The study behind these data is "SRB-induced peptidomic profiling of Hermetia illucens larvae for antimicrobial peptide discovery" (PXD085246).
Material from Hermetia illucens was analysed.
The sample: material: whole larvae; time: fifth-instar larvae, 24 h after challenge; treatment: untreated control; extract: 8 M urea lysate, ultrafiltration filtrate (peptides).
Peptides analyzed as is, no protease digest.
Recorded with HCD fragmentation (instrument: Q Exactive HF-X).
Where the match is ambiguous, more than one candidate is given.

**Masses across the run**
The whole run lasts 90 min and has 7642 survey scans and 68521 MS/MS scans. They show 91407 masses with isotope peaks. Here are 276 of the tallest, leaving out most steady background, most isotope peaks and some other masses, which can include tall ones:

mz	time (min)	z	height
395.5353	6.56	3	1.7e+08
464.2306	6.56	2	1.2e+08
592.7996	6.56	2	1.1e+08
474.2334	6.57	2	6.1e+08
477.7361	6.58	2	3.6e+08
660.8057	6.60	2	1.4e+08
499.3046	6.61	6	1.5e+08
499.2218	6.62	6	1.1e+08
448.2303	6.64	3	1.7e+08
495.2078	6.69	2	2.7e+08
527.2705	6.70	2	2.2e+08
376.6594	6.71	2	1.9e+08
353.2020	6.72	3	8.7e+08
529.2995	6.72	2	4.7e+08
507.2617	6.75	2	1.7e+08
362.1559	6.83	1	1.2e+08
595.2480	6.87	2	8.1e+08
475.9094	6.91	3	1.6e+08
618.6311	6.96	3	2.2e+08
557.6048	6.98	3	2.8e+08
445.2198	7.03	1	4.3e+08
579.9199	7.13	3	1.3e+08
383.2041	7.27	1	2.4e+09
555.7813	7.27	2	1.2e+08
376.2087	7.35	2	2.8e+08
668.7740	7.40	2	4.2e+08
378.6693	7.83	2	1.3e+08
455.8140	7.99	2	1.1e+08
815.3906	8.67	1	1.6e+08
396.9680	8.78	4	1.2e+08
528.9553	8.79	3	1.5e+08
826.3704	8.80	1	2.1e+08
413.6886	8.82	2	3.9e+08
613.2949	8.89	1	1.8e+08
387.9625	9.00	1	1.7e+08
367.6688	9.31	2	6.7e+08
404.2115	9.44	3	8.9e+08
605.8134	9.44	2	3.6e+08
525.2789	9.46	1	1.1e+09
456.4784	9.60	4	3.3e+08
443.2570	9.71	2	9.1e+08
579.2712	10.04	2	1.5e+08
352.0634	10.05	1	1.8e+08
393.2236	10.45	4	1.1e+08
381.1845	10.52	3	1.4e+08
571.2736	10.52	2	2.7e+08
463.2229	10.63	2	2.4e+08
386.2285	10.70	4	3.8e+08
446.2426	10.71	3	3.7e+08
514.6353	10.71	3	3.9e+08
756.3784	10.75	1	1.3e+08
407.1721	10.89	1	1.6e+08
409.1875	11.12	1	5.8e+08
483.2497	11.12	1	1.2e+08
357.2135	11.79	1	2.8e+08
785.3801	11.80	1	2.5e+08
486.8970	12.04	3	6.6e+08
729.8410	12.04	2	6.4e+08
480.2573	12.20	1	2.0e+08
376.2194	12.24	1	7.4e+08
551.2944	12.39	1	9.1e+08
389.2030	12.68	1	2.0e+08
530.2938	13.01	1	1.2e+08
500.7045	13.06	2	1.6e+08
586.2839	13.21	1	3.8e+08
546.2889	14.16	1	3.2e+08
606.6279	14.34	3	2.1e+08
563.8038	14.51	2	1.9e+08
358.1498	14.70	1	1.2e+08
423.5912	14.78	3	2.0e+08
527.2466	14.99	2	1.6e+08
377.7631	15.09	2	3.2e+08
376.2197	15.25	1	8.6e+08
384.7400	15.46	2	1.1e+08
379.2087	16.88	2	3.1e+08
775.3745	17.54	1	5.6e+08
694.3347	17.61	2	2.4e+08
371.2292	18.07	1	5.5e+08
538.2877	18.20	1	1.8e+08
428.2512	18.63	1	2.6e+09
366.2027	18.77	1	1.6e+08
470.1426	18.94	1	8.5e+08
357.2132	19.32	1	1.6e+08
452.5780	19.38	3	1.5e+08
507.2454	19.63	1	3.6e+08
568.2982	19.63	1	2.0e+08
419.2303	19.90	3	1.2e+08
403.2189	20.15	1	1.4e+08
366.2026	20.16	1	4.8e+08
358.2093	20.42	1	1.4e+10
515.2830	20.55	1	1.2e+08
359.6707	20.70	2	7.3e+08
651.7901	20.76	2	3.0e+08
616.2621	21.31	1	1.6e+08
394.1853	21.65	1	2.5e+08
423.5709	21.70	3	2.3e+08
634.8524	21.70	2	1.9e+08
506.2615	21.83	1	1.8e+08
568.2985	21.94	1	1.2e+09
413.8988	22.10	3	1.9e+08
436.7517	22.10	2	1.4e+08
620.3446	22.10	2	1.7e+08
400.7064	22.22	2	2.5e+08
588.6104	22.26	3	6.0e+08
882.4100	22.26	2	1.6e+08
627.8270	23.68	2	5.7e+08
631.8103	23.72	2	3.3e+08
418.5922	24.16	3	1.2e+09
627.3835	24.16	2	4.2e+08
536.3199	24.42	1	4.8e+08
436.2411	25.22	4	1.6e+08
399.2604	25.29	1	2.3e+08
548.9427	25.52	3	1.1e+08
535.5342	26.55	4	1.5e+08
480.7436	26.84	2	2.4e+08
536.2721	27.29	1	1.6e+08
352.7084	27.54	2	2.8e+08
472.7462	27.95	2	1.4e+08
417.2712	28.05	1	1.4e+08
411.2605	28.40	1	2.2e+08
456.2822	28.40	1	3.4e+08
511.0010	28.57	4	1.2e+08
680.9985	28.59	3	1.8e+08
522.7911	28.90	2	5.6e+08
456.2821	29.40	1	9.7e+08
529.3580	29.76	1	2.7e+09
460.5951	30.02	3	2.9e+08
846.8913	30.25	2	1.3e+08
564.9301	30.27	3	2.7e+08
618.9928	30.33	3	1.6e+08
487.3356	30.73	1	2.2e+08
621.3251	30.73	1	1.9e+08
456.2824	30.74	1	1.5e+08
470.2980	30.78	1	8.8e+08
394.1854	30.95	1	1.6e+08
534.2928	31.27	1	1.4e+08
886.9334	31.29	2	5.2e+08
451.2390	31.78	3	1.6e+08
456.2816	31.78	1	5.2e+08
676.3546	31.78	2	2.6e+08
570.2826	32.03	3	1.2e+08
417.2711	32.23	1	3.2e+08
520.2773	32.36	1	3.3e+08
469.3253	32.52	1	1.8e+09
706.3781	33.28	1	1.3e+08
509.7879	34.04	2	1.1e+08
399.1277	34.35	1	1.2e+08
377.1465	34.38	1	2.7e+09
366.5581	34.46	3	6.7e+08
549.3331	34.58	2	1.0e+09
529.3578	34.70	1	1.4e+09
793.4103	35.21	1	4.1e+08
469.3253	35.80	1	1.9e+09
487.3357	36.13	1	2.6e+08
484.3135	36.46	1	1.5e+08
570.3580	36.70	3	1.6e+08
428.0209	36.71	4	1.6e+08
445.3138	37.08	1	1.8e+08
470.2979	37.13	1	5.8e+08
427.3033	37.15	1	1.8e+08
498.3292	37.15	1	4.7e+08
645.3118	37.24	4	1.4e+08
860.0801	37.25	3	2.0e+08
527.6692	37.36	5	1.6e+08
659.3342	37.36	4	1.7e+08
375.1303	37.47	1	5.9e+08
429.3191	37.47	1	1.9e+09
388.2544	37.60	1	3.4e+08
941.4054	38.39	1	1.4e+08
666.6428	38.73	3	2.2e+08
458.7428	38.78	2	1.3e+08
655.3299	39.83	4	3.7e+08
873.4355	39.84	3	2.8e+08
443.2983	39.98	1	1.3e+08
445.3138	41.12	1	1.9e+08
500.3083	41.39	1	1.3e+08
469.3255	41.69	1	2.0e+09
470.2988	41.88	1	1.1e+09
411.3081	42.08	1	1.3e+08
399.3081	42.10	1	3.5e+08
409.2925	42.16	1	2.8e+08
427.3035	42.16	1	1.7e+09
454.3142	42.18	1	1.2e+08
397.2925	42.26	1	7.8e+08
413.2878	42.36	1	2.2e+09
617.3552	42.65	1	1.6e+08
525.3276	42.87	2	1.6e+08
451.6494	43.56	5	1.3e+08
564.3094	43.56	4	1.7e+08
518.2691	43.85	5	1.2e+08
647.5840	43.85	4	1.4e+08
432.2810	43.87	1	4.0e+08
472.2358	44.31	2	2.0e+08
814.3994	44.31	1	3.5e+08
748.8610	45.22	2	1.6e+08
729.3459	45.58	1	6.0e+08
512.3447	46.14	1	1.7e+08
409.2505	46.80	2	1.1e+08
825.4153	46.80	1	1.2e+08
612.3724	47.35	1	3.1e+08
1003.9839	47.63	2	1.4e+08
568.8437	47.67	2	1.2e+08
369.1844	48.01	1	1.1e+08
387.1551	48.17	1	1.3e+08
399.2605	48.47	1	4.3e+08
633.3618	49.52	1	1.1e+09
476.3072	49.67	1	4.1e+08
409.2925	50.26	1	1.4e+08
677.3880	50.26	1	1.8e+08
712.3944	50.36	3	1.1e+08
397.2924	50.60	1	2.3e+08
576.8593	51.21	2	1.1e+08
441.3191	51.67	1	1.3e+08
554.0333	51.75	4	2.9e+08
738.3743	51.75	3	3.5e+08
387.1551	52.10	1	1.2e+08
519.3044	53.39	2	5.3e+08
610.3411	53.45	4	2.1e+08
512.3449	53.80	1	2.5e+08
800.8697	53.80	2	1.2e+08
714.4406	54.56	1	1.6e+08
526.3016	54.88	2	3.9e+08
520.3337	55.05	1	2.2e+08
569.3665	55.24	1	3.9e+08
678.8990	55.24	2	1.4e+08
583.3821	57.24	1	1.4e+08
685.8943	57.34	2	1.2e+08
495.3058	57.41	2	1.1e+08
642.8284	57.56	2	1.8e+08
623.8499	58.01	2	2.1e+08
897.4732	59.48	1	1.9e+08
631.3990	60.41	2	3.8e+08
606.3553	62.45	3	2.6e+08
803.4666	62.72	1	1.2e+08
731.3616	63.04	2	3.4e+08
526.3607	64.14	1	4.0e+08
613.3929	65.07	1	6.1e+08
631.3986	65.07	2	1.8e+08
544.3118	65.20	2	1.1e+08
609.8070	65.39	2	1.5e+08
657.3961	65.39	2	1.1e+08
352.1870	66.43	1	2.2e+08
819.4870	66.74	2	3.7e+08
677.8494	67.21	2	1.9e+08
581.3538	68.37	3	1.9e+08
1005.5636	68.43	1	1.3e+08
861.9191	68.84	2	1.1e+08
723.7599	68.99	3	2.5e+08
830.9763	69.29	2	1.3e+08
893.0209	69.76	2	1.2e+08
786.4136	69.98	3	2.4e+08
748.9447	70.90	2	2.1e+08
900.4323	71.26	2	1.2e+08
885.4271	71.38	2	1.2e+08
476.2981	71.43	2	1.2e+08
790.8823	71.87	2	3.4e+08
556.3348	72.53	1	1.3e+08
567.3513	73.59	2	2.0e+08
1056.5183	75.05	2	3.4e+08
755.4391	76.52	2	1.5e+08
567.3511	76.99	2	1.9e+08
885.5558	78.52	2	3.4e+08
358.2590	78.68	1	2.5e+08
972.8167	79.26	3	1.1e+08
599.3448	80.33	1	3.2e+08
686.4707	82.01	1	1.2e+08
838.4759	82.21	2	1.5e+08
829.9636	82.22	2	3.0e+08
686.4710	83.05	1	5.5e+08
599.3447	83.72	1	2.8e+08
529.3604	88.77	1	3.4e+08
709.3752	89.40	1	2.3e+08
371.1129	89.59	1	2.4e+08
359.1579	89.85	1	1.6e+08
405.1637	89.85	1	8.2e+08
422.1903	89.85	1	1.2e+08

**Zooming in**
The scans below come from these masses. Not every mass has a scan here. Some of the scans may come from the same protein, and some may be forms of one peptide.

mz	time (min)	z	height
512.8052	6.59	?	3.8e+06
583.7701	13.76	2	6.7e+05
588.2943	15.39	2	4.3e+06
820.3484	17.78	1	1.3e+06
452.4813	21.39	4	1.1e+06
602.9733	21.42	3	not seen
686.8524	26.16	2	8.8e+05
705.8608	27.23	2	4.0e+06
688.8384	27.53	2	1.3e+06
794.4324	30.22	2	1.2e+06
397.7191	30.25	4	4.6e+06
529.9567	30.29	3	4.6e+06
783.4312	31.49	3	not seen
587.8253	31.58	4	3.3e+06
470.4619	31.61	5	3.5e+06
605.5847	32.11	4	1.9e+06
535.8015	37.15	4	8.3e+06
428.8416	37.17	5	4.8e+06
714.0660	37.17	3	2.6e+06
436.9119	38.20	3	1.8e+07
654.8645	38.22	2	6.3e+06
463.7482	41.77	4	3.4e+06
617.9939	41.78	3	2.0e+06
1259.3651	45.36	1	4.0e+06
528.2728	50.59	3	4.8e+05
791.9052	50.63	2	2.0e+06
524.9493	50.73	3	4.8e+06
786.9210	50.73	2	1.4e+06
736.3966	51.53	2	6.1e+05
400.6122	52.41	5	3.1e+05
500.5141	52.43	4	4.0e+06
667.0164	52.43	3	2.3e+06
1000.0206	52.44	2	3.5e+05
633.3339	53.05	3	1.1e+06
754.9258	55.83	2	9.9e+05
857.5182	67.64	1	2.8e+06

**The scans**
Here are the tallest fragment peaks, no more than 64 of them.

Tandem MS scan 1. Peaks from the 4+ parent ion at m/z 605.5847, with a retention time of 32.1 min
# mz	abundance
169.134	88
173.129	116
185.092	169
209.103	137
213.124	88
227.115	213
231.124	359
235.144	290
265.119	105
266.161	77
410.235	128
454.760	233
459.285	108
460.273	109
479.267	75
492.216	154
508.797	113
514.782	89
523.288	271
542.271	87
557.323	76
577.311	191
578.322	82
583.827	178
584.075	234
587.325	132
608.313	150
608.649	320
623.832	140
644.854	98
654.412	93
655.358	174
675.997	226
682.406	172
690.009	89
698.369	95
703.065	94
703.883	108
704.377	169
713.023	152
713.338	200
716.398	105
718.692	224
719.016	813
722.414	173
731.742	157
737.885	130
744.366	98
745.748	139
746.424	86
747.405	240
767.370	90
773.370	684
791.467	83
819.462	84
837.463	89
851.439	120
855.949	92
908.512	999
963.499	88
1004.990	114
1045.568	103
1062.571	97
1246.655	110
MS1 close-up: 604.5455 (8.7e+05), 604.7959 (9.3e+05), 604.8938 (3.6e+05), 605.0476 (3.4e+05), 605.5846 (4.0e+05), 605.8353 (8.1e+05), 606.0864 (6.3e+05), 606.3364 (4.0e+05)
Suggested sequence: SPVKRTYLWDKHPIRPFAHA (good, 90%)
Fragment annotation: b2 at 185.092; y2-H2O at 209.103; y2 at 227.115; y8^2+ at 454.760; y9-NH3^2+ at 514.782; y9^2+ at 523.288; y5 at 542.271; y19^4+ at 583.827; y19^4+ iso1 at 584.075; b10^2+ at 623.832; y11^2+ at 644.854; int(PIRPFA) at 682.406; y6 at 698.369; b18^3+ at 731.742; y12^2+ at 737.885; y18^3+ at 745.748; b12-H2O^2+ at 747.405; y8 at 908.512; y9 at 1045.568; b10 at 1246.655

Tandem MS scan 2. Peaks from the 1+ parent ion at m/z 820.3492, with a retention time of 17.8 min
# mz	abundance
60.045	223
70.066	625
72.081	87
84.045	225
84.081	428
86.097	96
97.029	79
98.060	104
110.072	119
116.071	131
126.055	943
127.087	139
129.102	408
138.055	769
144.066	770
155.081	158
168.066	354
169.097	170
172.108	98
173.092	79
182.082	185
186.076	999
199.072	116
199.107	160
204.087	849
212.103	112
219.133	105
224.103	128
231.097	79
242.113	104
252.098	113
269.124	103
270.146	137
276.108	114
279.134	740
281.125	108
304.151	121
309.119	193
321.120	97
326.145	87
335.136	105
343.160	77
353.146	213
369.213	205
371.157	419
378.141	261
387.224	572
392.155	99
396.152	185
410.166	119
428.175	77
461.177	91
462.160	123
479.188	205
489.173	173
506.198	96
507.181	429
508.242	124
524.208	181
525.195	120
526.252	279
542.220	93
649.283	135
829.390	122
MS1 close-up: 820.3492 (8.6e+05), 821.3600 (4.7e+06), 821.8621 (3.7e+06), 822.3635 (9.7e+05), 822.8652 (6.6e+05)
Suggested sequence: NGPGSEPY (good, 95%)
Fragment annotation: immonium S at 60.045; immonium P at 70.066; immonium E-H2O at 84.045; y1 at 182.082; b3 at 269.124; y2 at 279.134; b4-NH3 at 309.119; b4 at 326.145; b5-NH3 at 396.152; b6-H2O at 524.208; b6-NH3 at 525.195; b6 at 542.220; y6 at 649.283

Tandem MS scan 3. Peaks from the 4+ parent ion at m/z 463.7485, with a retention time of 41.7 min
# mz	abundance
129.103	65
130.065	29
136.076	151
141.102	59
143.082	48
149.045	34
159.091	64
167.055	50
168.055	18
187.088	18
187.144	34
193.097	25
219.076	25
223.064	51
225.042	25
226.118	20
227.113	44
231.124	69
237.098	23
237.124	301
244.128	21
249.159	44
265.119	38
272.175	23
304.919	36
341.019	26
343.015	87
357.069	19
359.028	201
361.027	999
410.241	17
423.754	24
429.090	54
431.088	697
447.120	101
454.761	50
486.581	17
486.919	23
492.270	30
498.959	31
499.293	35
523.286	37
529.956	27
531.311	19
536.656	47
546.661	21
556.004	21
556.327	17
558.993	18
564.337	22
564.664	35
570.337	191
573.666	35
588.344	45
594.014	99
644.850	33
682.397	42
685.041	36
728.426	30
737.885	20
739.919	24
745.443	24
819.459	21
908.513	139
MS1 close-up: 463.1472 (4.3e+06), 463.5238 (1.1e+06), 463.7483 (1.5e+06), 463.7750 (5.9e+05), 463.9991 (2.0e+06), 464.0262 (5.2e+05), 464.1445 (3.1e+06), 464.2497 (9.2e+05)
Relative to scan 1, this peptide measures about 567.34 Da lighter. The peaks in common include scan 1's y2, y8, y8^2+, y9^2+, y11^2+ and y12^2+.
Suggested sequence: TYLWDKHPIRPFAHA (good, 90%)
Fragment annotation: immonium Y at 136.076; immonium W at 159.091; y2 at 227.113; a2 at 237.124; b2 at 265.119; y8^2+ at 454.761; y12^3+ at 492.270; y9^2+ at 523.286; y13^3+ at 529.956; y11^2+ at 644.850; y12^2+ at 737.885; y8 at 908.513

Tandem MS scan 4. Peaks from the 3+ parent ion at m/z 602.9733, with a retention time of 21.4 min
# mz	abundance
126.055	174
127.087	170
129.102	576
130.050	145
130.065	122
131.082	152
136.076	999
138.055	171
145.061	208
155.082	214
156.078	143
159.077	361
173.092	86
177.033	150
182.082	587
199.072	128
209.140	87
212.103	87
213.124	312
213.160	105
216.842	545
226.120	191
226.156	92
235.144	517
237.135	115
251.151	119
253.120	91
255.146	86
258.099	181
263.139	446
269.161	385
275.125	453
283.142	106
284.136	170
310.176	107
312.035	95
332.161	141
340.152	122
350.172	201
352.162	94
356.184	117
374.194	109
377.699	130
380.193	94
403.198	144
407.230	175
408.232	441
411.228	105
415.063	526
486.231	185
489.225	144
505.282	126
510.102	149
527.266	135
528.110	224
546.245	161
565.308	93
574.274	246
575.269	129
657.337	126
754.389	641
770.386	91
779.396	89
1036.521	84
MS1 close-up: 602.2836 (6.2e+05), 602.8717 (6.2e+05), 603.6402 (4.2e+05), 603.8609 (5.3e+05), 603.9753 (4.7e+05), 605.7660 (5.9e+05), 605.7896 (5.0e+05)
Suggested sequence: HHVDGPKGPGAPPYQHL (firm, 99%)
Fragment annotation: immonium Y at 136.076; int(GPG) at 212.103; int(PGA) at 226.120; y2-H2O at 251.151; y2 at 269.161; b2 at 275.125; int(GPGA) at 283.142; int(HVD) at 352.162; b3-H2O at 356.184; b3 at 374.194; y6^2+ at 377.699; y3-NH3 at 380.193; b4 at 489.225; b11^2+ at 527.266; b5 at 546.245; y5 at 657.337; y6 at 754.389; y10 at 1036.521

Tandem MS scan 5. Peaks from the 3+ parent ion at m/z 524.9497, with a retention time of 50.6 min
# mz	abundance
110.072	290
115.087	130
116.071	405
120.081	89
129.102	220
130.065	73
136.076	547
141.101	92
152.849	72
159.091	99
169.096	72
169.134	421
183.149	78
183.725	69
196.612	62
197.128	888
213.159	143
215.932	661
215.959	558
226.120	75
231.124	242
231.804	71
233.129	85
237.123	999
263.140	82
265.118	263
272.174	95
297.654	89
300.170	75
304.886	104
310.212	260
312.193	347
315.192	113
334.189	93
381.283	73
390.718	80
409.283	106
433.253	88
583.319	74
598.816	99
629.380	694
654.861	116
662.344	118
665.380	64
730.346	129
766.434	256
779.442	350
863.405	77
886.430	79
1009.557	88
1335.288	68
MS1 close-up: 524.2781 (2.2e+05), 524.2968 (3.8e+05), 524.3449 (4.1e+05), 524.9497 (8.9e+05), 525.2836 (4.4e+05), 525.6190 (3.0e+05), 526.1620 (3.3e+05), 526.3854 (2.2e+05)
Relative to scan 3, this peptide measures about 279.14 Da lighter. The peaks in common include that scan's b2. Shifted by that mass, divided by the ion's charge: that scan's y8 to 629.380 (y5 here), y8^2+ to 315.192 (y5^2+ here).
Suggested sequence: TYLWDKHPIRPF (good, 90%)
Fragment annotation: immonium H at 110.072; immonium F at 120.081; immonium Y at 136.076; immonium W at 159.091; a2 at 237.123; y2 at 263.140; b2 at 265.118; y5^2+ at 315.192; y5 at 629.380; y10^2+ at 654.861; y6 at 766.434; y8 at 1009.557

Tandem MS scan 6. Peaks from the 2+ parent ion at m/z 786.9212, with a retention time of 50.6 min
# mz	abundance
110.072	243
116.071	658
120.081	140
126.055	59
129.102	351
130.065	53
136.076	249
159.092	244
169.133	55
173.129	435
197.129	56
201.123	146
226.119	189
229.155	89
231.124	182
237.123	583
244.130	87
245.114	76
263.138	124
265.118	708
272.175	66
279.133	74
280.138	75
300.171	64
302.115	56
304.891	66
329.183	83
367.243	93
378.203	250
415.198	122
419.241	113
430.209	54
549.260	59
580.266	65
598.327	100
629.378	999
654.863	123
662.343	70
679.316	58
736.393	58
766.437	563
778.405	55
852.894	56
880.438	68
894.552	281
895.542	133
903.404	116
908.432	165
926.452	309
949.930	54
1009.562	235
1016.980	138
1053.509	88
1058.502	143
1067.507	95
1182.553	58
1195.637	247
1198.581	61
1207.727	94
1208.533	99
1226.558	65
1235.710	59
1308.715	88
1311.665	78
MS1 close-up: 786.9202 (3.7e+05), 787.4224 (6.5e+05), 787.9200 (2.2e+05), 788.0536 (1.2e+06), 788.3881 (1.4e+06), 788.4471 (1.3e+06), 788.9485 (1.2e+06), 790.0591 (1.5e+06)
The same neutral mass as scan 5, in a different charge state and at about the same time. Shared peaks include scan 5's b2, y2, y5, y6, y8 and y10^2+.
Suggested sequence: TYLWDKHPIRPF (firm, 99%)
Fragment annotation: immonium H at 110.072; immonium F at 120.081; immonium Y at 136.076; immonium W at 159.092; a2 at 237.123; int(DK) at 244.130; y2 at 263.138; b2 at 265.118; int(LW-CO) at 272.175; int(LW) at 300.171; int(WD) at 302.115; int(PIR) at 367.243; b3 at 378.203; int(LWD) at 415.198; y3 at 419.241; int(WDK) at 430.209; y9^2+ at 598.327; y5 at 629.378; y10^2+ at 654.863; b5 at 679.316; y11^2+ at 736.393; y6 at 766.437; p-NH3^2+ at 778.405; b7-H2O at 926.452; y8 at 1009.562; y9 at 1195.637; y10 at 1308.715

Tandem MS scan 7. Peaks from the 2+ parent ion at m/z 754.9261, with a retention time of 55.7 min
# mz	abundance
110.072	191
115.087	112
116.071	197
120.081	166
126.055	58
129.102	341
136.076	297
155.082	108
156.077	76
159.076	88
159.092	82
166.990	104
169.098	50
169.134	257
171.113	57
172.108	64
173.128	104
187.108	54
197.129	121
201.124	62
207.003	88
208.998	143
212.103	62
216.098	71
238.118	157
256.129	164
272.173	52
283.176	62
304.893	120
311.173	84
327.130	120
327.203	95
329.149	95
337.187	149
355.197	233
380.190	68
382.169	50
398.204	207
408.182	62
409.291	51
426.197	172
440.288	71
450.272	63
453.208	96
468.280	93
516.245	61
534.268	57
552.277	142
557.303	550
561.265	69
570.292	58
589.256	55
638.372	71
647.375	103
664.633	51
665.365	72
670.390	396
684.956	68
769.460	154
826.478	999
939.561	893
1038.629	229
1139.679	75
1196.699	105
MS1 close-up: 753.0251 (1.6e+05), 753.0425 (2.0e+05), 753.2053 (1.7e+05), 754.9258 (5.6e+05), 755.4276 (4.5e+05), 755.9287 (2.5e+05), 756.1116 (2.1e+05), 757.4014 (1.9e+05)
Suggested sequence: AGSPGTVIGVLPSTRP (firm, 99%)
Fragment annotation: y1 at 116.071; int(PG) at 155.082; int(GT) at 159.076; int(IG) at 171.113; int(TV-CO) at 173.128; int(TV) at 201.124; b3 at 216.098; int(PGT-H2O) at 238.118; int(PGT) at 256.129; y2 at 272.173; int(PGTV) at 355.197; b6-H2O at 453.208; int(PGTVI) at 468.280; b7-H2O at 552.277; y5 at 557.303; b7 at 570.292; y13-H2O^2+ at 638.372; y13^2+ at 647.375; b8-H2O at 665.365; y6 at 670.390; y7 at 769.460; y8 at 826.478; y9 at 939.561; y10 at 1038.629; y11 at 1139.679; y12 at 1196.699

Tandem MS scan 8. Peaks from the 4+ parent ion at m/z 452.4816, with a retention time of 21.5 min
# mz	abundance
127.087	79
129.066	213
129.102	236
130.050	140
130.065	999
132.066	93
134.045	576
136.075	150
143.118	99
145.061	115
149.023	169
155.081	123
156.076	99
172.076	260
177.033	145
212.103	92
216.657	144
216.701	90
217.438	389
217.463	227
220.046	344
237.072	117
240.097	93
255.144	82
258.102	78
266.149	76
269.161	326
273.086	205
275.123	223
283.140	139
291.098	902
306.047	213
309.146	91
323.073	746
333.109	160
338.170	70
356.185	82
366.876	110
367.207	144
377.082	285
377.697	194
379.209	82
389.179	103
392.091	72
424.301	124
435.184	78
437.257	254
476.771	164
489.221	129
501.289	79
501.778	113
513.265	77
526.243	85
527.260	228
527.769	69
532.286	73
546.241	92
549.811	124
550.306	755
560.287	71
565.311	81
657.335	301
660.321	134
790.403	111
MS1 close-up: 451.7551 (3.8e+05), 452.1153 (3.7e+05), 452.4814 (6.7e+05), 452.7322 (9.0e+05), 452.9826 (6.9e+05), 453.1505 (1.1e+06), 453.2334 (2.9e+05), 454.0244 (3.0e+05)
Same neutral mass as scan 4, in a different charge state and at about the same time. Recurring here: that scan's b2, b4, b5, b11^2+, y2, y5 and y6^2+.
Suggested sequence: HHVDGPKGPGAPPYQHL (good, 90%)
Fragment annotation: immonium Y at 136.075; y2 at 269.161; b2 at 275.123; b3-H2O at 356.185; y6^2+ at 377.697; y3-H2O at 379.209; b4 at 489.221; b11^2+ at 527.260; b5 at 546.241; y4 at 560.287; y5 at 657.335

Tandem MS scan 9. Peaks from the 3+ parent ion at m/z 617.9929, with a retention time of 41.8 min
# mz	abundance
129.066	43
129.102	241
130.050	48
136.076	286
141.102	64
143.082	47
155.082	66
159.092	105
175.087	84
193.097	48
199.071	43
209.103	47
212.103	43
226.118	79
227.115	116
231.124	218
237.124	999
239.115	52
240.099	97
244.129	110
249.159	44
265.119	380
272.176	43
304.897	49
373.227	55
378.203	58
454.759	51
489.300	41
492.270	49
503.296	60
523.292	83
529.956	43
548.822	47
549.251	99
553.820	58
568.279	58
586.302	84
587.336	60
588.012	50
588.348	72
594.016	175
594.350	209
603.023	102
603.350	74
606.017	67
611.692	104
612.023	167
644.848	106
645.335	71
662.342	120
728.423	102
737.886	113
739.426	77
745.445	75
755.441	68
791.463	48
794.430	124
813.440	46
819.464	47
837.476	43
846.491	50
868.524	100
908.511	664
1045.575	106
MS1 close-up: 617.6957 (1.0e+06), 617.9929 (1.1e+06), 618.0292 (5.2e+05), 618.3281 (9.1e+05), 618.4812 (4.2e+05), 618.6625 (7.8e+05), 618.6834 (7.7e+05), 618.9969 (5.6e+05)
The same neutral mass as scan 3, in a different charge state and at about the same time. Recurring here: that scan's b2, y2, y8, y8^2+, y9^2+, y11^2+, y12^2+ and y13^3+.
Suggested sequence: TYLWDKHPIRPFAHA (firm, 99%)
Fragment annotation: immonium Y at 136.076; immonium W at 159.092; y2-H2O at 209.103; y2 at 227.115; a2 at 237.124; b2 at 265.119; b3 at 378.203; y8^2+ at 454.759; y9^2+ at 523.292; y13^3+ at 529.956; y10^2+ at 587.336; y11^2+ at 644.848; y12^2+ at 737.886; y13^2+ at 794.430; b13^2+ at 813.440; y8 at 908.511; y9 at 1045.575
Further peaks fit a co-eluting peptide: AATLLREIHTPVFRRA, charge 3, m/z 617.70; its peaks: b2 at 143.082; b3 at 244.129; y6 at 745.445; b7 at 755.441; y7 at 846.491; b8 at 868.524

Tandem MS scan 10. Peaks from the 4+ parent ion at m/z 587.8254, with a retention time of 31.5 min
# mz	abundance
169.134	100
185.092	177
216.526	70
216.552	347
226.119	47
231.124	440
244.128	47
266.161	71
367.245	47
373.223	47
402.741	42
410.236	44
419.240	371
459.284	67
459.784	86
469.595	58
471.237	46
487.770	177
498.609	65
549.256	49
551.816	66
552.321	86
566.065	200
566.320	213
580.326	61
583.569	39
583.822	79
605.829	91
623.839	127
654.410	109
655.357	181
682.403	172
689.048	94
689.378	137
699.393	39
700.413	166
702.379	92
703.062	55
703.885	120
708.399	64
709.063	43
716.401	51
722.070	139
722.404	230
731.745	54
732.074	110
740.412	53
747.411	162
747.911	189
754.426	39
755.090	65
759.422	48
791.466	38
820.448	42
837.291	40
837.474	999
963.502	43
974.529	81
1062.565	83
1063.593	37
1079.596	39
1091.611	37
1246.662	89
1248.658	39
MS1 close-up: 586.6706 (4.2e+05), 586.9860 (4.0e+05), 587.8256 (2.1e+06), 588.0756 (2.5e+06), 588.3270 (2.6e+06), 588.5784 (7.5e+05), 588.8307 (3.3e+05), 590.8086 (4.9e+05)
Compared with scan 1, the neutral mass is about 71.04 Da lighter. Shared peaks include that scan's b2, b10, b10^2+ and b18^3+. Moved by the same mass, divided by the ion's charge: that scan's y5 to 471.237 (y4 here), y8 to 837.474 (y7 here), y8^2+ to 419.240 (y7^2+ here), y9 to 974.529 (y8 here), y9^2+ to 487.770 (y8^2+ here).
Suggested sequence: SPVKRTYLWDKHPIRPFAH (firm, 99%)
Fragment annotation: b2 at 185.092; int(DK) at 244.128; int(KH) at 266.161; int(PIR) at 367.245; y7^2+ at 419.240; y4 at 471.237; y8^2+ at 487.770; y9^2+ at 551.816; y9^2+ iso1 at 552.321; y18^4+ at 566.065; b9^2+ at 566.320; p-NH3^4+ at 583.569; p-NH3^4+ iso1 at 583.822; b10^2+ at 623.839; int(PIRPFA) at 682.403; y16^3+ at 689.048; y16^3+ iso1 at 689.378; y11^2+ at 702.379; y17^3+ at 722.070; y17^3+ iso1 at 722.404; b18^3+ at 731.745; b18^3+ iso1 at 732.074; y6 at 740.412; b12-H2O^2+ at 747.411; b12-H2O^2+ iso1 at 747.911; y18^3+ at 754.426; y7-NH3 at 820.448; y7 at 837.474; y8 at 974.529; b10 at 1246.662

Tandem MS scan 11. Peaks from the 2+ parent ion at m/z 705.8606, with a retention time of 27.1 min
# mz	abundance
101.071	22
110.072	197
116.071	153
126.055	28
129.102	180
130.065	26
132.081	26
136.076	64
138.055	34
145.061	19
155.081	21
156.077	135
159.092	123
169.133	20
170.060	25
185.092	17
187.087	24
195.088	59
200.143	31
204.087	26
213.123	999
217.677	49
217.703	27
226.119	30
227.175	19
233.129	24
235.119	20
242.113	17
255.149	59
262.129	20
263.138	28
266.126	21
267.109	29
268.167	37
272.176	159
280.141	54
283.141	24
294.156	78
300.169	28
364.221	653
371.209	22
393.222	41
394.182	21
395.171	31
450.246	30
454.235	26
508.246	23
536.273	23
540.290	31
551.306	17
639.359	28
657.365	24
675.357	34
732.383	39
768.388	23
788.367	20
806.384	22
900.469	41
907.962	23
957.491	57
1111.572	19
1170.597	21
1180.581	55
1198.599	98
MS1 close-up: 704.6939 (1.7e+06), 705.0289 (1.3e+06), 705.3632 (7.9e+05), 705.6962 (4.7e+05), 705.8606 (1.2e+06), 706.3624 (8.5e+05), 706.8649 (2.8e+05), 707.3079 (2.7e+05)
Suggested sequence: GHVVGPQGPAGPGSPP (firm, 99%)
Fragment annotation: immonium Q at 101.071; immonium H at 110.072; y1 at 116.071; int(GS) at 145.061; int(GP) at 155.081; int(SP) at 185.092; b2 at 195.088; y2 at 213.123; int(PQ) at 226.119; int(PGS) at 242.113; int(GPQ) at 283.141; b3 at 294.156; b4 at 393.222; b5 at 450.246; y5 at 454.235; b7 at 675.357; b8 at 732.383; b10 at 900.469; b11 at 957.491; b13 at 1111.572; a14 at 1170.597; b14-H2O at 1180.581; b14 at 1198.599

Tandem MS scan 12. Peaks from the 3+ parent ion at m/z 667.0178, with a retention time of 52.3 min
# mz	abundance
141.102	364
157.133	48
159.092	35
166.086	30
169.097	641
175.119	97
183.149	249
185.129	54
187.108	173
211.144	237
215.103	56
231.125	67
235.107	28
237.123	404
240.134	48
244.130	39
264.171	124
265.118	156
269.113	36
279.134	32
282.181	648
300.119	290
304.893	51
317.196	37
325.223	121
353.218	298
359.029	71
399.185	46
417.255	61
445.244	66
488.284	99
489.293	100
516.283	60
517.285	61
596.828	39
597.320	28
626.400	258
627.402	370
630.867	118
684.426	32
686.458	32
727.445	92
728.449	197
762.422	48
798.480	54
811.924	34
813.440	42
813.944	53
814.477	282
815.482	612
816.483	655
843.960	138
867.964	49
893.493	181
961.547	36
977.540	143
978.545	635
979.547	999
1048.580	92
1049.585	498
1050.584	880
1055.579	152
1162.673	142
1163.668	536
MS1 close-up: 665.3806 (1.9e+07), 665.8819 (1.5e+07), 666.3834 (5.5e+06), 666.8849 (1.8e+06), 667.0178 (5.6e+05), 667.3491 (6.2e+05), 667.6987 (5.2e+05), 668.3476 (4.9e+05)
Relative to scan 3, the neutral mass is about 147.07 Da heavier. Shared peaks include scan 3's b2. Shifted by that mass, divided by the ion's charge: scan 3's y8 to 1055.579 (y9 here), y9^2+ to 596.828 (y10^2+ here).
Suggested sequence: TYLWDKHPIRPFAHAF (good, 90%)
Fragment annotation: immonium W at 159.092; y1 at 166.086; y2 at 237.123; b2 at 265.118; y10^2+ at 596.828; b13^2+ at 813.440; b13^2+ iso1 at 813.944; y14^2+ at 867.964; y9 at 1055.579

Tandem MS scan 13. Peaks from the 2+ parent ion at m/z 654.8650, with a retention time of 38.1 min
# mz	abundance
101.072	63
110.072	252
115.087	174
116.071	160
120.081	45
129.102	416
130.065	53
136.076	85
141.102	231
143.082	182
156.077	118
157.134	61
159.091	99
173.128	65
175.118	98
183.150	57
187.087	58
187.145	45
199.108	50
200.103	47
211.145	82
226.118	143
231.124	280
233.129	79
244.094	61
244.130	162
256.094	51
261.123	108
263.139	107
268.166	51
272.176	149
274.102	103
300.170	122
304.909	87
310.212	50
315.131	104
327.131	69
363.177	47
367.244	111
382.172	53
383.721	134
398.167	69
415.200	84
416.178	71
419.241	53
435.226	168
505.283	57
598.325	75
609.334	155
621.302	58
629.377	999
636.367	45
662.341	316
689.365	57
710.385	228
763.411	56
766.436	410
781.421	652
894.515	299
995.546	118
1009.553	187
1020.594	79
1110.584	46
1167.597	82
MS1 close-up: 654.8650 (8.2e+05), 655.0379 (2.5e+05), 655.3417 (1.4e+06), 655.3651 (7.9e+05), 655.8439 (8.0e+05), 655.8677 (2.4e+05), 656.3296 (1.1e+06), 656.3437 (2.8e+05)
Compared with scan 5, this peptide measures about 264.11 Da lighter. Shared peaks include that scan's y2, y5, y6 and y8.
Suggested sequence: LWDKHPIRPF (firm, 99%)
Fragment annotation: immonium H at 110.072; immonium F at 120.081; immonium W at 159.091; y2 at 263.139; a2 at 272.176; b2 at 300.170; int(PIR) at 367.244; y6^2+ at 383.721; b3 at 415.200; y3 at 419.241; y8^2+ at 505.283; y9^2+ at 598.325; y5 at 629.377; b5-H2O at 662.341; y6 at 766.436; y8 at 1009.553

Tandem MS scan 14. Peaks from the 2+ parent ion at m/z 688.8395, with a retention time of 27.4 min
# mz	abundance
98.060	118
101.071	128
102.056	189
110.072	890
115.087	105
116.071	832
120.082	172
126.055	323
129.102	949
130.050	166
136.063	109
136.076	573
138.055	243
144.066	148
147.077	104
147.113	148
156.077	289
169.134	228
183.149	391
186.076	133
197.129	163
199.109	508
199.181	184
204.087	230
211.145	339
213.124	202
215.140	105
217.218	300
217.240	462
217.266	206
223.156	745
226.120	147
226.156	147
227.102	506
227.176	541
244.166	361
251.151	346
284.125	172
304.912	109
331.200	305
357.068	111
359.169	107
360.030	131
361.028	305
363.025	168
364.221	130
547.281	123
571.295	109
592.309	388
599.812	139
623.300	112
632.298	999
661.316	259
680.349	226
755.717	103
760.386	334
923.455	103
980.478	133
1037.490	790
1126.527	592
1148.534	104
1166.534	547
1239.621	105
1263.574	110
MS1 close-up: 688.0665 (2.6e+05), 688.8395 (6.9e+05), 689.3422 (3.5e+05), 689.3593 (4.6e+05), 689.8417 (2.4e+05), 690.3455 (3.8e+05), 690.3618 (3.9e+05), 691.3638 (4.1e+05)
Suggested sequence: LPEGGYVNTDSPK (firm, 99%)
Fragment annotation: immonium E at 102.056; y1-H2O at 129.102; immonium Y at 136.076; y1 at 147.113; a2 at 183.149; b2 at 211.145; y2-H2O at 226.156; y2 at 244.166; int(PEG) at 284.125; y3 at 331.200; y5 at 547.281; y12-H2O^2+ at 623.300; y12^2+ at 632.298; y6 at 661.316; y7 at 760.386; y8 at 923.455; y9 at 980.478; y10 at 1037.490; y11-H2O at 1148.534; y11 at 1166.534; y12 at 1263.574

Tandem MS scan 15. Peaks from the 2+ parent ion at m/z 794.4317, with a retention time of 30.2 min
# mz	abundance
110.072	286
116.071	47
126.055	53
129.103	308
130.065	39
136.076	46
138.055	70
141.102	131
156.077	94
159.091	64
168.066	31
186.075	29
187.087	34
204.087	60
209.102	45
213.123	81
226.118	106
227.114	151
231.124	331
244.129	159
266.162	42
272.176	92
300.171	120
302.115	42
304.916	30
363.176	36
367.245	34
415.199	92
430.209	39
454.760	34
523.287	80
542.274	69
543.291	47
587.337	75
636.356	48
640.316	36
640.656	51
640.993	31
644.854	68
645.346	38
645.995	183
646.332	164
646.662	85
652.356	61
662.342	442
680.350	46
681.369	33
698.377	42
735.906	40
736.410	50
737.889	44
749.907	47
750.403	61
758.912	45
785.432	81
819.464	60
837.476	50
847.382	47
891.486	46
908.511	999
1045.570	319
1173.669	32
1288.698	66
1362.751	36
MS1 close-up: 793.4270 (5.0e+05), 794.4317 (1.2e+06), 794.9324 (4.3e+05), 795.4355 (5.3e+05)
Against scan 9, this peptide measures about 264.11 Da lighter. Shared peaks include scan 9's y2, y8, y8^2+, y9, y9^2+, y10^2+, y11^2+ and y12^2+.
Suggested sequence: LWDKHPIRPFAHA (firm, 99%)
Fragment annotation: immonium H at 110.072; immonium W at 159.091; y2-H2O at 209.102; y2 at 227.114; int(DK) at 244.129; int(KH) at 266.162; a2 at 272.176; b2 at 300.171; int(WD) at 302.115; int(PIR) at 367.245; b3 at 415.199; int(WDK) at 430.209; y8^2+ at 454.760; y9^2+ at 523.287; y5 at 542.274; b4 at 543.291; y10^2+ at 587.337; y11^2+ at 644.854; a5 at 652.356; b5-H2O at 662.342; b5 at 680.350; y6 at 698.377; y12^2+ at 737.889; b12^2+ at 749.907; b12^2+ iso1 at 750.403; p-H2O^2+ at 785.432; y8-NH3 at 891.486; y8 at 908.511; y9 at 1045.570; y10 at 1173.669; y11 at 1288.698

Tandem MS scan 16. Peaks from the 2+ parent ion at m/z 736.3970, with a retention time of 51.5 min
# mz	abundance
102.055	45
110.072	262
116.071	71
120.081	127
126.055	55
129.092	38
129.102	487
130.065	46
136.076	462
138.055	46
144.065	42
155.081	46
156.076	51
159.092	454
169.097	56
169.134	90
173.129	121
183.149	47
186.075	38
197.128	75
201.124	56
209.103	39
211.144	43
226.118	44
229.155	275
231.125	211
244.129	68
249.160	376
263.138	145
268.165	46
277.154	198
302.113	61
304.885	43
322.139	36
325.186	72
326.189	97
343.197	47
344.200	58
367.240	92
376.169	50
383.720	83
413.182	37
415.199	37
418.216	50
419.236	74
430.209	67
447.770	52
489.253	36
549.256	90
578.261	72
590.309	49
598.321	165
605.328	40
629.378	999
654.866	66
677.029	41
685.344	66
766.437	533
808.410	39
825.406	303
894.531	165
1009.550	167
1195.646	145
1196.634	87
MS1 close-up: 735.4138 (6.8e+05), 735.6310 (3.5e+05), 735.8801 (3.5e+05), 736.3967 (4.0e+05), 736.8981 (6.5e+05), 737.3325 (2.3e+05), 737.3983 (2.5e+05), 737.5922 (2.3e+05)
Compared with scan 5, the neutral mass is about 101.05 Da lighter. The peaks in common include scan 5's y2, y5, y6, y8 and y10^2+.
Suggested sequence: YLWDKHPIRPF (firm, 99%)
Fragment annotation: immonium H at 110.072; immonium F at 120.081; immonium Y at 136.076; immonium W at 159.092; int(PI-CO) at 183.149; int(PI) at 211.144; int(DK) at 244.129; a2 at 249.160; y2 at 263.138; b2 at 277.154; int(WD) at 302.113; y6^2+ at 383.720; int(LWD) at 415.199; y3 at 419.236; int(WDK) at 430.209; y7^2+ at 447.770; b4 at 578.261; y9^2+ at 598.321; b9^2+ at 605.328; y5 at 629.378; y10^2+ at 654.866; y6 at 766.437; b6-H2O at 825.406; y7 at 894.531; y8 at 1009.550; y9 at 1195.646

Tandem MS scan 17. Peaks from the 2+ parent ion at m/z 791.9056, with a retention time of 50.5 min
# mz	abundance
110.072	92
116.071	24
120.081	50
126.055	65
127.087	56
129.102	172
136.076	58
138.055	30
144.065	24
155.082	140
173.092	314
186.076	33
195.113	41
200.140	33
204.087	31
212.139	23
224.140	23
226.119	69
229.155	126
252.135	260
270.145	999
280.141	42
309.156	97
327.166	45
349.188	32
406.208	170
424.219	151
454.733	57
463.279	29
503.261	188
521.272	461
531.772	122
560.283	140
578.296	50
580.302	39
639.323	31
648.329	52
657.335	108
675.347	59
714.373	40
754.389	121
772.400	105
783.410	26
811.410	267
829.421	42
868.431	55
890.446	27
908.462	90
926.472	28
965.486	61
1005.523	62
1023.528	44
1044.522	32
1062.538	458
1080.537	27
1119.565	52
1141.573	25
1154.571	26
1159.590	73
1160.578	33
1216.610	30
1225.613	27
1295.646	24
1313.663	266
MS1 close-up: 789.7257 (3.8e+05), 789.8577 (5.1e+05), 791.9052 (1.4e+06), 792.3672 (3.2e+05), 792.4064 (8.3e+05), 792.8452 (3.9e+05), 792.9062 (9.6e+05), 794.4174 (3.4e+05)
Suggested sequence: GPPGPPGPPGPPGPPGPPG (good, 95%)
Fragment annotation: a2 at 127.087; b2 at 155.082; y2 at 173.092; int(PP) at 195.113; a3 at 224.140; b3 at 252.135; y3 at 270.145; b4 at 309.156; y4 at 327.166; int(PPGP) at 349.188; b5 at 406.208; y5 at 424.219; b6 at 503.261; y6 at 521.272; b7 at 560.283; y7 at 578.296; b8-H2O at 639.323; b8 at 657.335; y8 at 675.347; b9 at 754.389; y9 at 772.400; a10 at 783.410; b10 at 811.410; y10 at 829.421; b11-H2O at 890.446; b11 at 908.462; y11 at 926.472; b12 at 1005.523; y12 at 1023.528; b13-H2O at 1044.522; b13 at 1062.538; b14-H2O at 1141.573; b14 at 1159.590; b16-H2O at 1295.646; b16 at 1313.663

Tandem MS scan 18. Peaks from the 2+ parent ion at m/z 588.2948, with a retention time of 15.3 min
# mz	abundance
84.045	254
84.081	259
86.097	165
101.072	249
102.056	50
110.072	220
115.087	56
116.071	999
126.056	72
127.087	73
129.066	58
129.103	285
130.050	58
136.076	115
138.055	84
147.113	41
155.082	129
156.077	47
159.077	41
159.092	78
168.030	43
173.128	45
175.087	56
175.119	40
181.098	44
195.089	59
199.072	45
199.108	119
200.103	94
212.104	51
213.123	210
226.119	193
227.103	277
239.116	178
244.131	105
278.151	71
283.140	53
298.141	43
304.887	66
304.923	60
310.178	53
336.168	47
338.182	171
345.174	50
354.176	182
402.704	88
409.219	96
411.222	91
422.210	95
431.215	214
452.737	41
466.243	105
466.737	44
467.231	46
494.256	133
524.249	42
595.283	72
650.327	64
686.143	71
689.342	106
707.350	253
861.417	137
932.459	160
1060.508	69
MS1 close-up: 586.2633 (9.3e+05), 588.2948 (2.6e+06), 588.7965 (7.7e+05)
Suggested sequence: THVAGPSGPGAQP (firm, 99%)
Fragment annotation: immonium Q-NH3 at 84.045; immonium Q at 101.072; immonium H at 110.072; y1 at 116.071; int(GP-CO) at 127.087; int(AG) at 129.066; int(GP) at 155.082; int(AQ) at 200.103; int(GPG) at 212.104; y2-H2O at 226.119; y2-NH3 at 227.103; b2 at 239.116; y2 at 244.131; int(GPGA) at 283.140; y3-NH3 at 298.141; b3 at 338.182; b8-H2O^2+ at 345.174; b8^2+ at 354.176; b9^2+ at 402.704; b4 at 409.219; b10-H2O^2+ at 422.210; b10^2+ at 431.215; b5 at 466.243; b11^2+ at 466.737; y7-H2O at 595.283; b7 at 650.327; b8-H2O at 689.342; b8 at 707.350; b10 at 861.417; b11 at 932.459; b12 at 1060.508

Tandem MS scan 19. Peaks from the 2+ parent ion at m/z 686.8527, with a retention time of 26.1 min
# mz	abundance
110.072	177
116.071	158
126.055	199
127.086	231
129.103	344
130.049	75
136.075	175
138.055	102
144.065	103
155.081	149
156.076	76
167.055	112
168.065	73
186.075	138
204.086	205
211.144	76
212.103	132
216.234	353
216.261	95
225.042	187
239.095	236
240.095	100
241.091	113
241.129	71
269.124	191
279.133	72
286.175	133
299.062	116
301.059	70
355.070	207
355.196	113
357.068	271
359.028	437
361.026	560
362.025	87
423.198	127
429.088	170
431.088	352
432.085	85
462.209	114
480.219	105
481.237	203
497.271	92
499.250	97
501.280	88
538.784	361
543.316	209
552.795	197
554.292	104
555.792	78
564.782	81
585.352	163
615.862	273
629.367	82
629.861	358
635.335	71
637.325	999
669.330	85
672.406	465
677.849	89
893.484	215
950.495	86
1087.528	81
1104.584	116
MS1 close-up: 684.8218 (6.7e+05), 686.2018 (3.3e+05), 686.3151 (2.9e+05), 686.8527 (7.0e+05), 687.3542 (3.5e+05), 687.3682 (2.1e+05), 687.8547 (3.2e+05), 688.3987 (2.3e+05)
Suggested sequence: GPGGPGGPGGKGPGGPLG (good, 90%)
Fragment annotation: a2 at 127.086; b2 at 155.081; b3 at 212.103; a4 at 241.129; b4 at 269.124; y3 at 286.175; b6 at 423.198; b7-H2O at 462.209; b7 at 480.219; y6 at 497.271; y14^2+ at 552.795; y7 at 554.292; p-H2O^2+ at 677.849; y11 at 893.484; y12 at 950.495; b15 at 1087.528; y14 at 1104.584

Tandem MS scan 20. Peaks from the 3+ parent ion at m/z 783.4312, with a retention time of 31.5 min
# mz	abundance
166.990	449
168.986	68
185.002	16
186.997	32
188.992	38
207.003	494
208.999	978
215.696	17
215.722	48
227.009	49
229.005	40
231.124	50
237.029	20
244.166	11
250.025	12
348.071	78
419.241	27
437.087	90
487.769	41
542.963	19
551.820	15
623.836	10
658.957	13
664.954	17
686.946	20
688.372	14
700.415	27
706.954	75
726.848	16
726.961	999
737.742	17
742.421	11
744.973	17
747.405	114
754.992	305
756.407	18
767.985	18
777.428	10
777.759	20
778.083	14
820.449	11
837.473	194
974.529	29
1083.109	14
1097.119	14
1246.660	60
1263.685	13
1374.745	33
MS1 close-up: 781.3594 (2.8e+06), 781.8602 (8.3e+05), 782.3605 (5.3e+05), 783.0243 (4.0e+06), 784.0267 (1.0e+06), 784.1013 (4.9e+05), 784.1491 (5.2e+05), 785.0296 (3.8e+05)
Same neutral mass as scan 10, in a different charge state and at about the same time. Shared peaks include scan 10's b10, b10^2+, y7, y7^2+, y8, y8^2+ and y9^2+.
Suggested sequence: SPVKRTYLWDKHPIRPFAH (tentative, 60%)
Fragment annotation: y7^2+ at 419.241; y8^2+ at 487.769; y9^2+ at 551.820; b10^2+ at 623.836; b12-H2O^2+ at 747.405; b12^2+ at 756.407; p-H2O^3+ at 777.428; p-NH3^3+ at 777.759; y7-NH3 at 820.449; y7 at 837.473; y8 at 974.529; b18^2+ at 1097.119; b10 at 1246.660; b11 at 1374.745

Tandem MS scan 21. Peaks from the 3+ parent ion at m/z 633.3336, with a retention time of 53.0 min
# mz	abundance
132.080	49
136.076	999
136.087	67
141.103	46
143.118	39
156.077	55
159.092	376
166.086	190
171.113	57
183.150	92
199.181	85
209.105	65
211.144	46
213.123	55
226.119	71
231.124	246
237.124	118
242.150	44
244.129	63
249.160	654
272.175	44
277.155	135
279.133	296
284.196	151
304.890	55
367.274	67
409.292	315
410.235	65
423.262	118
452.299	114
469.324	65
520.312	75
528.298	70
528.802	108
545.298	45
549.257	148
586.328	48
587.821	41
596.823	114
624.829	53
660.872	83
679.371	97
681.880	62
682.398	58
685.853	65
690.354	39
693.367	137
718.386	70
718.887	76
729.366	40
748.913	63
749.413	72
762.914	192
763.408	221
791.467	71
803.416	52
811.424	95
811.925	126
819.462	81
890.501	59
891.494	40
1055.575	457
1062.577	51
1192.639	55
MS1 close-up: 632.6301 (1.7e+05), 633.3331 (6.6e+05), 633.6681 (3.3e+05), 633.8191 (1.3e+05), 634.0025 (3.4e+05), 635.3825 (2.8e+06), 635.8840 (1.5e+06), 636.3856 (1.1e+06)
Relative to scan 12, the neutral mass is about 101.05 Da lighter. The peaks in common include that scan's y1, y2, y9 and y10^2+. Shifted by that mass, divided by the ion's charge: that scan's b13^2+ to 762.914 (b12^2+ here).
Suggested sequence: YLWDKHPIRPFAHAF (firm, 99%)
Fragment annotation: immonium Y at 136.076; immonium W at 159.092; y1 at 166.086; int(PI-CO) at 183.150; int(AH) at 209.105; int(PI) at 211.144; y2 at 237.124; int(DK) at 244.129; a2 at 249.160; b2 at 277.155; y9^2+ at 528.298; y10^2+ at 596.823; y11^2+ at 660.872; y12^2+ at 718.386; y12^2+ iso1 at 718.887; b12^2+ at 762.914; y13^2+ at 811.424; y13^2+ iso1 at 811.925; y9 at 1055.575; y10 at 1192.639

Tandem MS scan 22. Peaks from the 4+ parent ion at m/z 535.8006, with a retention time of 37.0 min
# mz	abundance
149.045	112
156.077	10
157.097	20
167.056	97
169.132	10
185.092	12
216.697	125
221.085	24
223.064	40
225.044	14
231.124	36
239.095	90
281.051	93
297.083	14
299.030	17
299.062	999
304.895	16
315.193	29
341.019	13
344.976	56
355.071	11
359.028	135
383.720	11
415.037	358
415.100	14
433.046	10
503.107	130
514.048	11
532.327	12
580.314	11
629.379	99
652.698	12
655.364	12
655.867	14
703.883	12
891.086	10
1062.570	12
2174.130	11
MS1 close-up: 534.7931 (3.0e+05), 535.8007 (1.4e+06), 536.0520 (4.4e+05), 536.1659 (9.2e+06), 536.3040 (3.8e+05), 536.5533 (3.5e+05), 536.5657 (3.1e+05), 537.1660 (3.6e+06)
Compared with scan 10, the neutral mass is about 208.10 Da lighter. Recurring here: that scan's b2. Moved by the same mass, divided by the ion's charge: scan 10's y7 to 629.379 (y5 here), y7^2+ to 315.193 (y5^2+ here), y8^2+ to 383.720 (y6^2+ here), y17^3+ to 652.698 (y15^3+ here).
Suggested sequence: SPVKRTYLWDKHPIRPF (good, 90%)
Fragment annotation: a2 at 157.097; b2 at 185.092; y5^2+ at 315.193; y6^2+ at 383.720; y4 at 532.327; y5 at 629.379; y15^3+ at 652.698

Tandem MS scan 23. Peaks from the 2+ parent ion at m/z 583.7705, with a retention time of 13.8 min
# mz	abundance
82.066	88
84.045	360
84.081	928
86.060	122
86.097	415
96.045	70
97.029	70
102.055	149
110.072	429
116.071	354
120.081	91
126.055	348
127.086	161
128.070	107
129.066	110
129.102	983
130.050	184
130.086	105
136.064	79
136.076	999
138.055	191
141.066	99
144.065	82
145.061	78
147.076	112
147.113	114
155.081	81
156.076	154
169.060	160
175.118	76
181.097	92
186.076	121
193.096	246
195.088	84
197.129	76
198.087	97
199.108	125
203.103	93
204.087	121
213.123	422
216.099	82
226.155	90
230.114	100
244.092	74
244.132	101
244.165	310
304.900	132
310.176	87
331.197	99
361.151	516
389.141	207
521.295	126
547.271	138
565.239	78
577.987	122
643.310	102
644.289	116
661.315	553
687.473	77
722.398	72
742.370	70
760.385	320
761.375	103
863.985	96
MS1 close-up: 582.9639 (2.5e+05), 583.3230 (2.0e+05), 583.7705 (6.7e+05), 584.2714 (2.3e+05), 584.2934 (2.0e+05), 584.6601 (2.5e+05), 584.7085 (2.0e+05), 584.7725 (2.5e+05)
Relative to scan 14, this peptide measures about 210.14 Da lighter. The peaks in common include that scan's y1, y2, y3, y5, y6 and y7.
Suggested sequence: EGGYVNTDSPK (firm, 99%)
Fragment annotation: immonium E-H2O at 84.045; immonium K-NH3 at 84.081; a1 at 102.055; y1-H2O at 129.102; y1-NH3 at 130.086; immonium Y at 136.076; y1 at 147.113; b2-H2O at 169.060; a3 at 216.099; y2-H2O at 226.155; b3 at 244.092; y2 at 244.165; y3 at 331.197; b4-H2O at 389.141; y5 at 547.271; y6-NH3 at 644.289; y6 at 661.315; y7-H2O at 742.370; y7 at 760.385

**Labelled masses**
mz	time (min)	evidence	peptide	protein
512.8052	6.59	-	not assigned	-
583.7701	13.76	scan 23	EGGYVNTDSPK	Uncharacterized protein (A0A7R8UM91)
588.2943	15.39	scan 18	THVAGPSGPGAQP	Uncharacterized protein (A0A7R8UM91)
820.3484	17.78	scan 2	NGPGSEPY	Uncharacterized protein (A0A7R8UM91)
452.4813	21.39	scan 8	HHVDGPKGPGAPPYQHL	Uncharacterized protein (A0A7R8UM91)
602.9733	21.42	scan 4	HHVDGPKGPGAPPYQHL	Uncharacterized protein (A0A7R8UM91)
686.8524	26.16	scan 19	GPGGPGGPGGKGPGGPLG	Uncharacterized protein (A0A7R8UM91)
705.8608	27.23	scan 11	GHVVGPQGPAGPGSPP	Uncharacterized protein (A0A7R8UM91)
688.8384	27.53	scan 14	LPEGGYVNTDSPK	Uncharacterized protein (A0A7R8UM91)
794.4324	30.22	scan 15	LWDKHPIRPFAHA	Myofilin (A0A7R8V4S6)
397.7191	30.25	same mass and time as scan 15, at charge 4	LWDKHPIRPFAHA	Myofilin (A0A7R8V4S6)
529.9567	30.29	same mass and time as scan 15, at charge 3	LWDKHPIRPFAHA	Myofilin (A0A7R8V4S6)
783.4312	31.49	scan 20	SPVKRTYLWDKHPIRPFAH (uncertain)	Myofilin (A0A7R8V4S6), if the peptide is right
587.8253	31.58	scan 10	SPVKRTYLWDKHPIRPFAH	Myofilin (A0A7R8V4S6)
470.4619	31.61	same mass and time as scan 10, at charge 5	SPVKRTYLWDKHPIRPFAH	Myofilin (A0A7R8V4S6)
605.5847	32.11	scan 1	SPVKRTYLWDKHPIRPFAHA	Myofilin (A0A7R8V4S6)
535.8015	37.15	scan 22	SPVKRTYLWDKHPIRPF	Myofilin (A0A7R8V4S6)
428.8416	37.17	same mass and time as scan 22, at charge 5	SPVKRTYLWDKHPIRPF	Myofilin (A0A7R8V4S6)
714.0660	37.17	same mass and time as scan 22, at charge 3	SPVKRTYLWDKHPIRPF	Myofilin (A0A7R8V4S6)
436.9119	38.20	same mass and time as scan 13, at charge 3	LWDKHPIRPF	Myofilin (A0A7R8V4S6)
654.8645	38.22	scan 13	LWDKHPIRPF	Myofilin (A0A7R8V4S6)
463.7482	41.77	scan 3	TYLWDKHPIRPFAHA	Myofilin (A0A7R8V4S6)
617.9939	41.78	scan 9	TYLWDKHPIRPFAHA	Myofilin (A0A7R8V4S6)
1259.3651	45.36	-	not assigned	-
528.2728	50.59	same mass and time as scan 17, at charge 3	GPPGPPGPPGPPGPPGPPG	Uncharacterized protein (A0A7R8UM91)
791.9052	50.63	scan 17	GPPGPPGPPGPPGPPGPPG	Uncharacterized protein (A0A7R8UM91)
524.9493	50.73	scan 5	TYLWDKHPIRPF	Myofilin (A0A7R8V4S6)
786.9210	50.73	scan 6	TYLWDKHPIRPF	Myofilin (A0A7R8V4S6)
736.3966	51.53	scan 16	YLWDKHPIRPF	Myofilin (A0A7R8V4S6)
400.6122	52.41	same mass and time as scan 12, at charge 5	TYLWDKHPIRPFAHAF	Myofilin (A0A7R8V4S6)
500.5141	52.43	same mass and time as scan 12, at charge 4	TYLWDKHPIRPFAHAF	Myofilin (A0A7R8V4S6)
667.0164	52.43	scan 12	TYLWDKHPIRPFAHAF	Myofilin (A0A7R8V4S6)
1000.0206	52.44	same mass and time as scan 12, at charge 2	TYLWDKHPIRPFAHAF	Myofilin (A0A7R8V4S6)
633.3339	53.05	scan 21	YLWDKHPIRPFAHAF	Myofilin (A0A7R8V4S6)
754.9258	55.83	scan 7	AGSPGTVIGVLPSTRP	Uncharacterized protein (A0A7R8UM91)
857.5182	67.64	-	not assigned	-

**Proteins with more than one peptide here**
- Scans 1, 3, 5, 6, 9, 10, 12, 13, 15, 16, 21 and 22: 10 peptides of Myofilin (HERILL_LOCUS15006, A0A7R8V4S6). These scans cover residues 325-345 of its 345 residues. Scan 20 may belong here too.
- Scans 2, 4, 7, 8, 11, 14, 17, 18, 19 and 23: 9 peptides of Uncharacterized protein (HERILL_LOCUS6430, A0A7R8UM91). These scans cover residues 164-176, 273-285, 348-365, 1732-1747, 1890-1906, 2201-2219, 2254-2261 and 2368-2383 of its 2391 residues.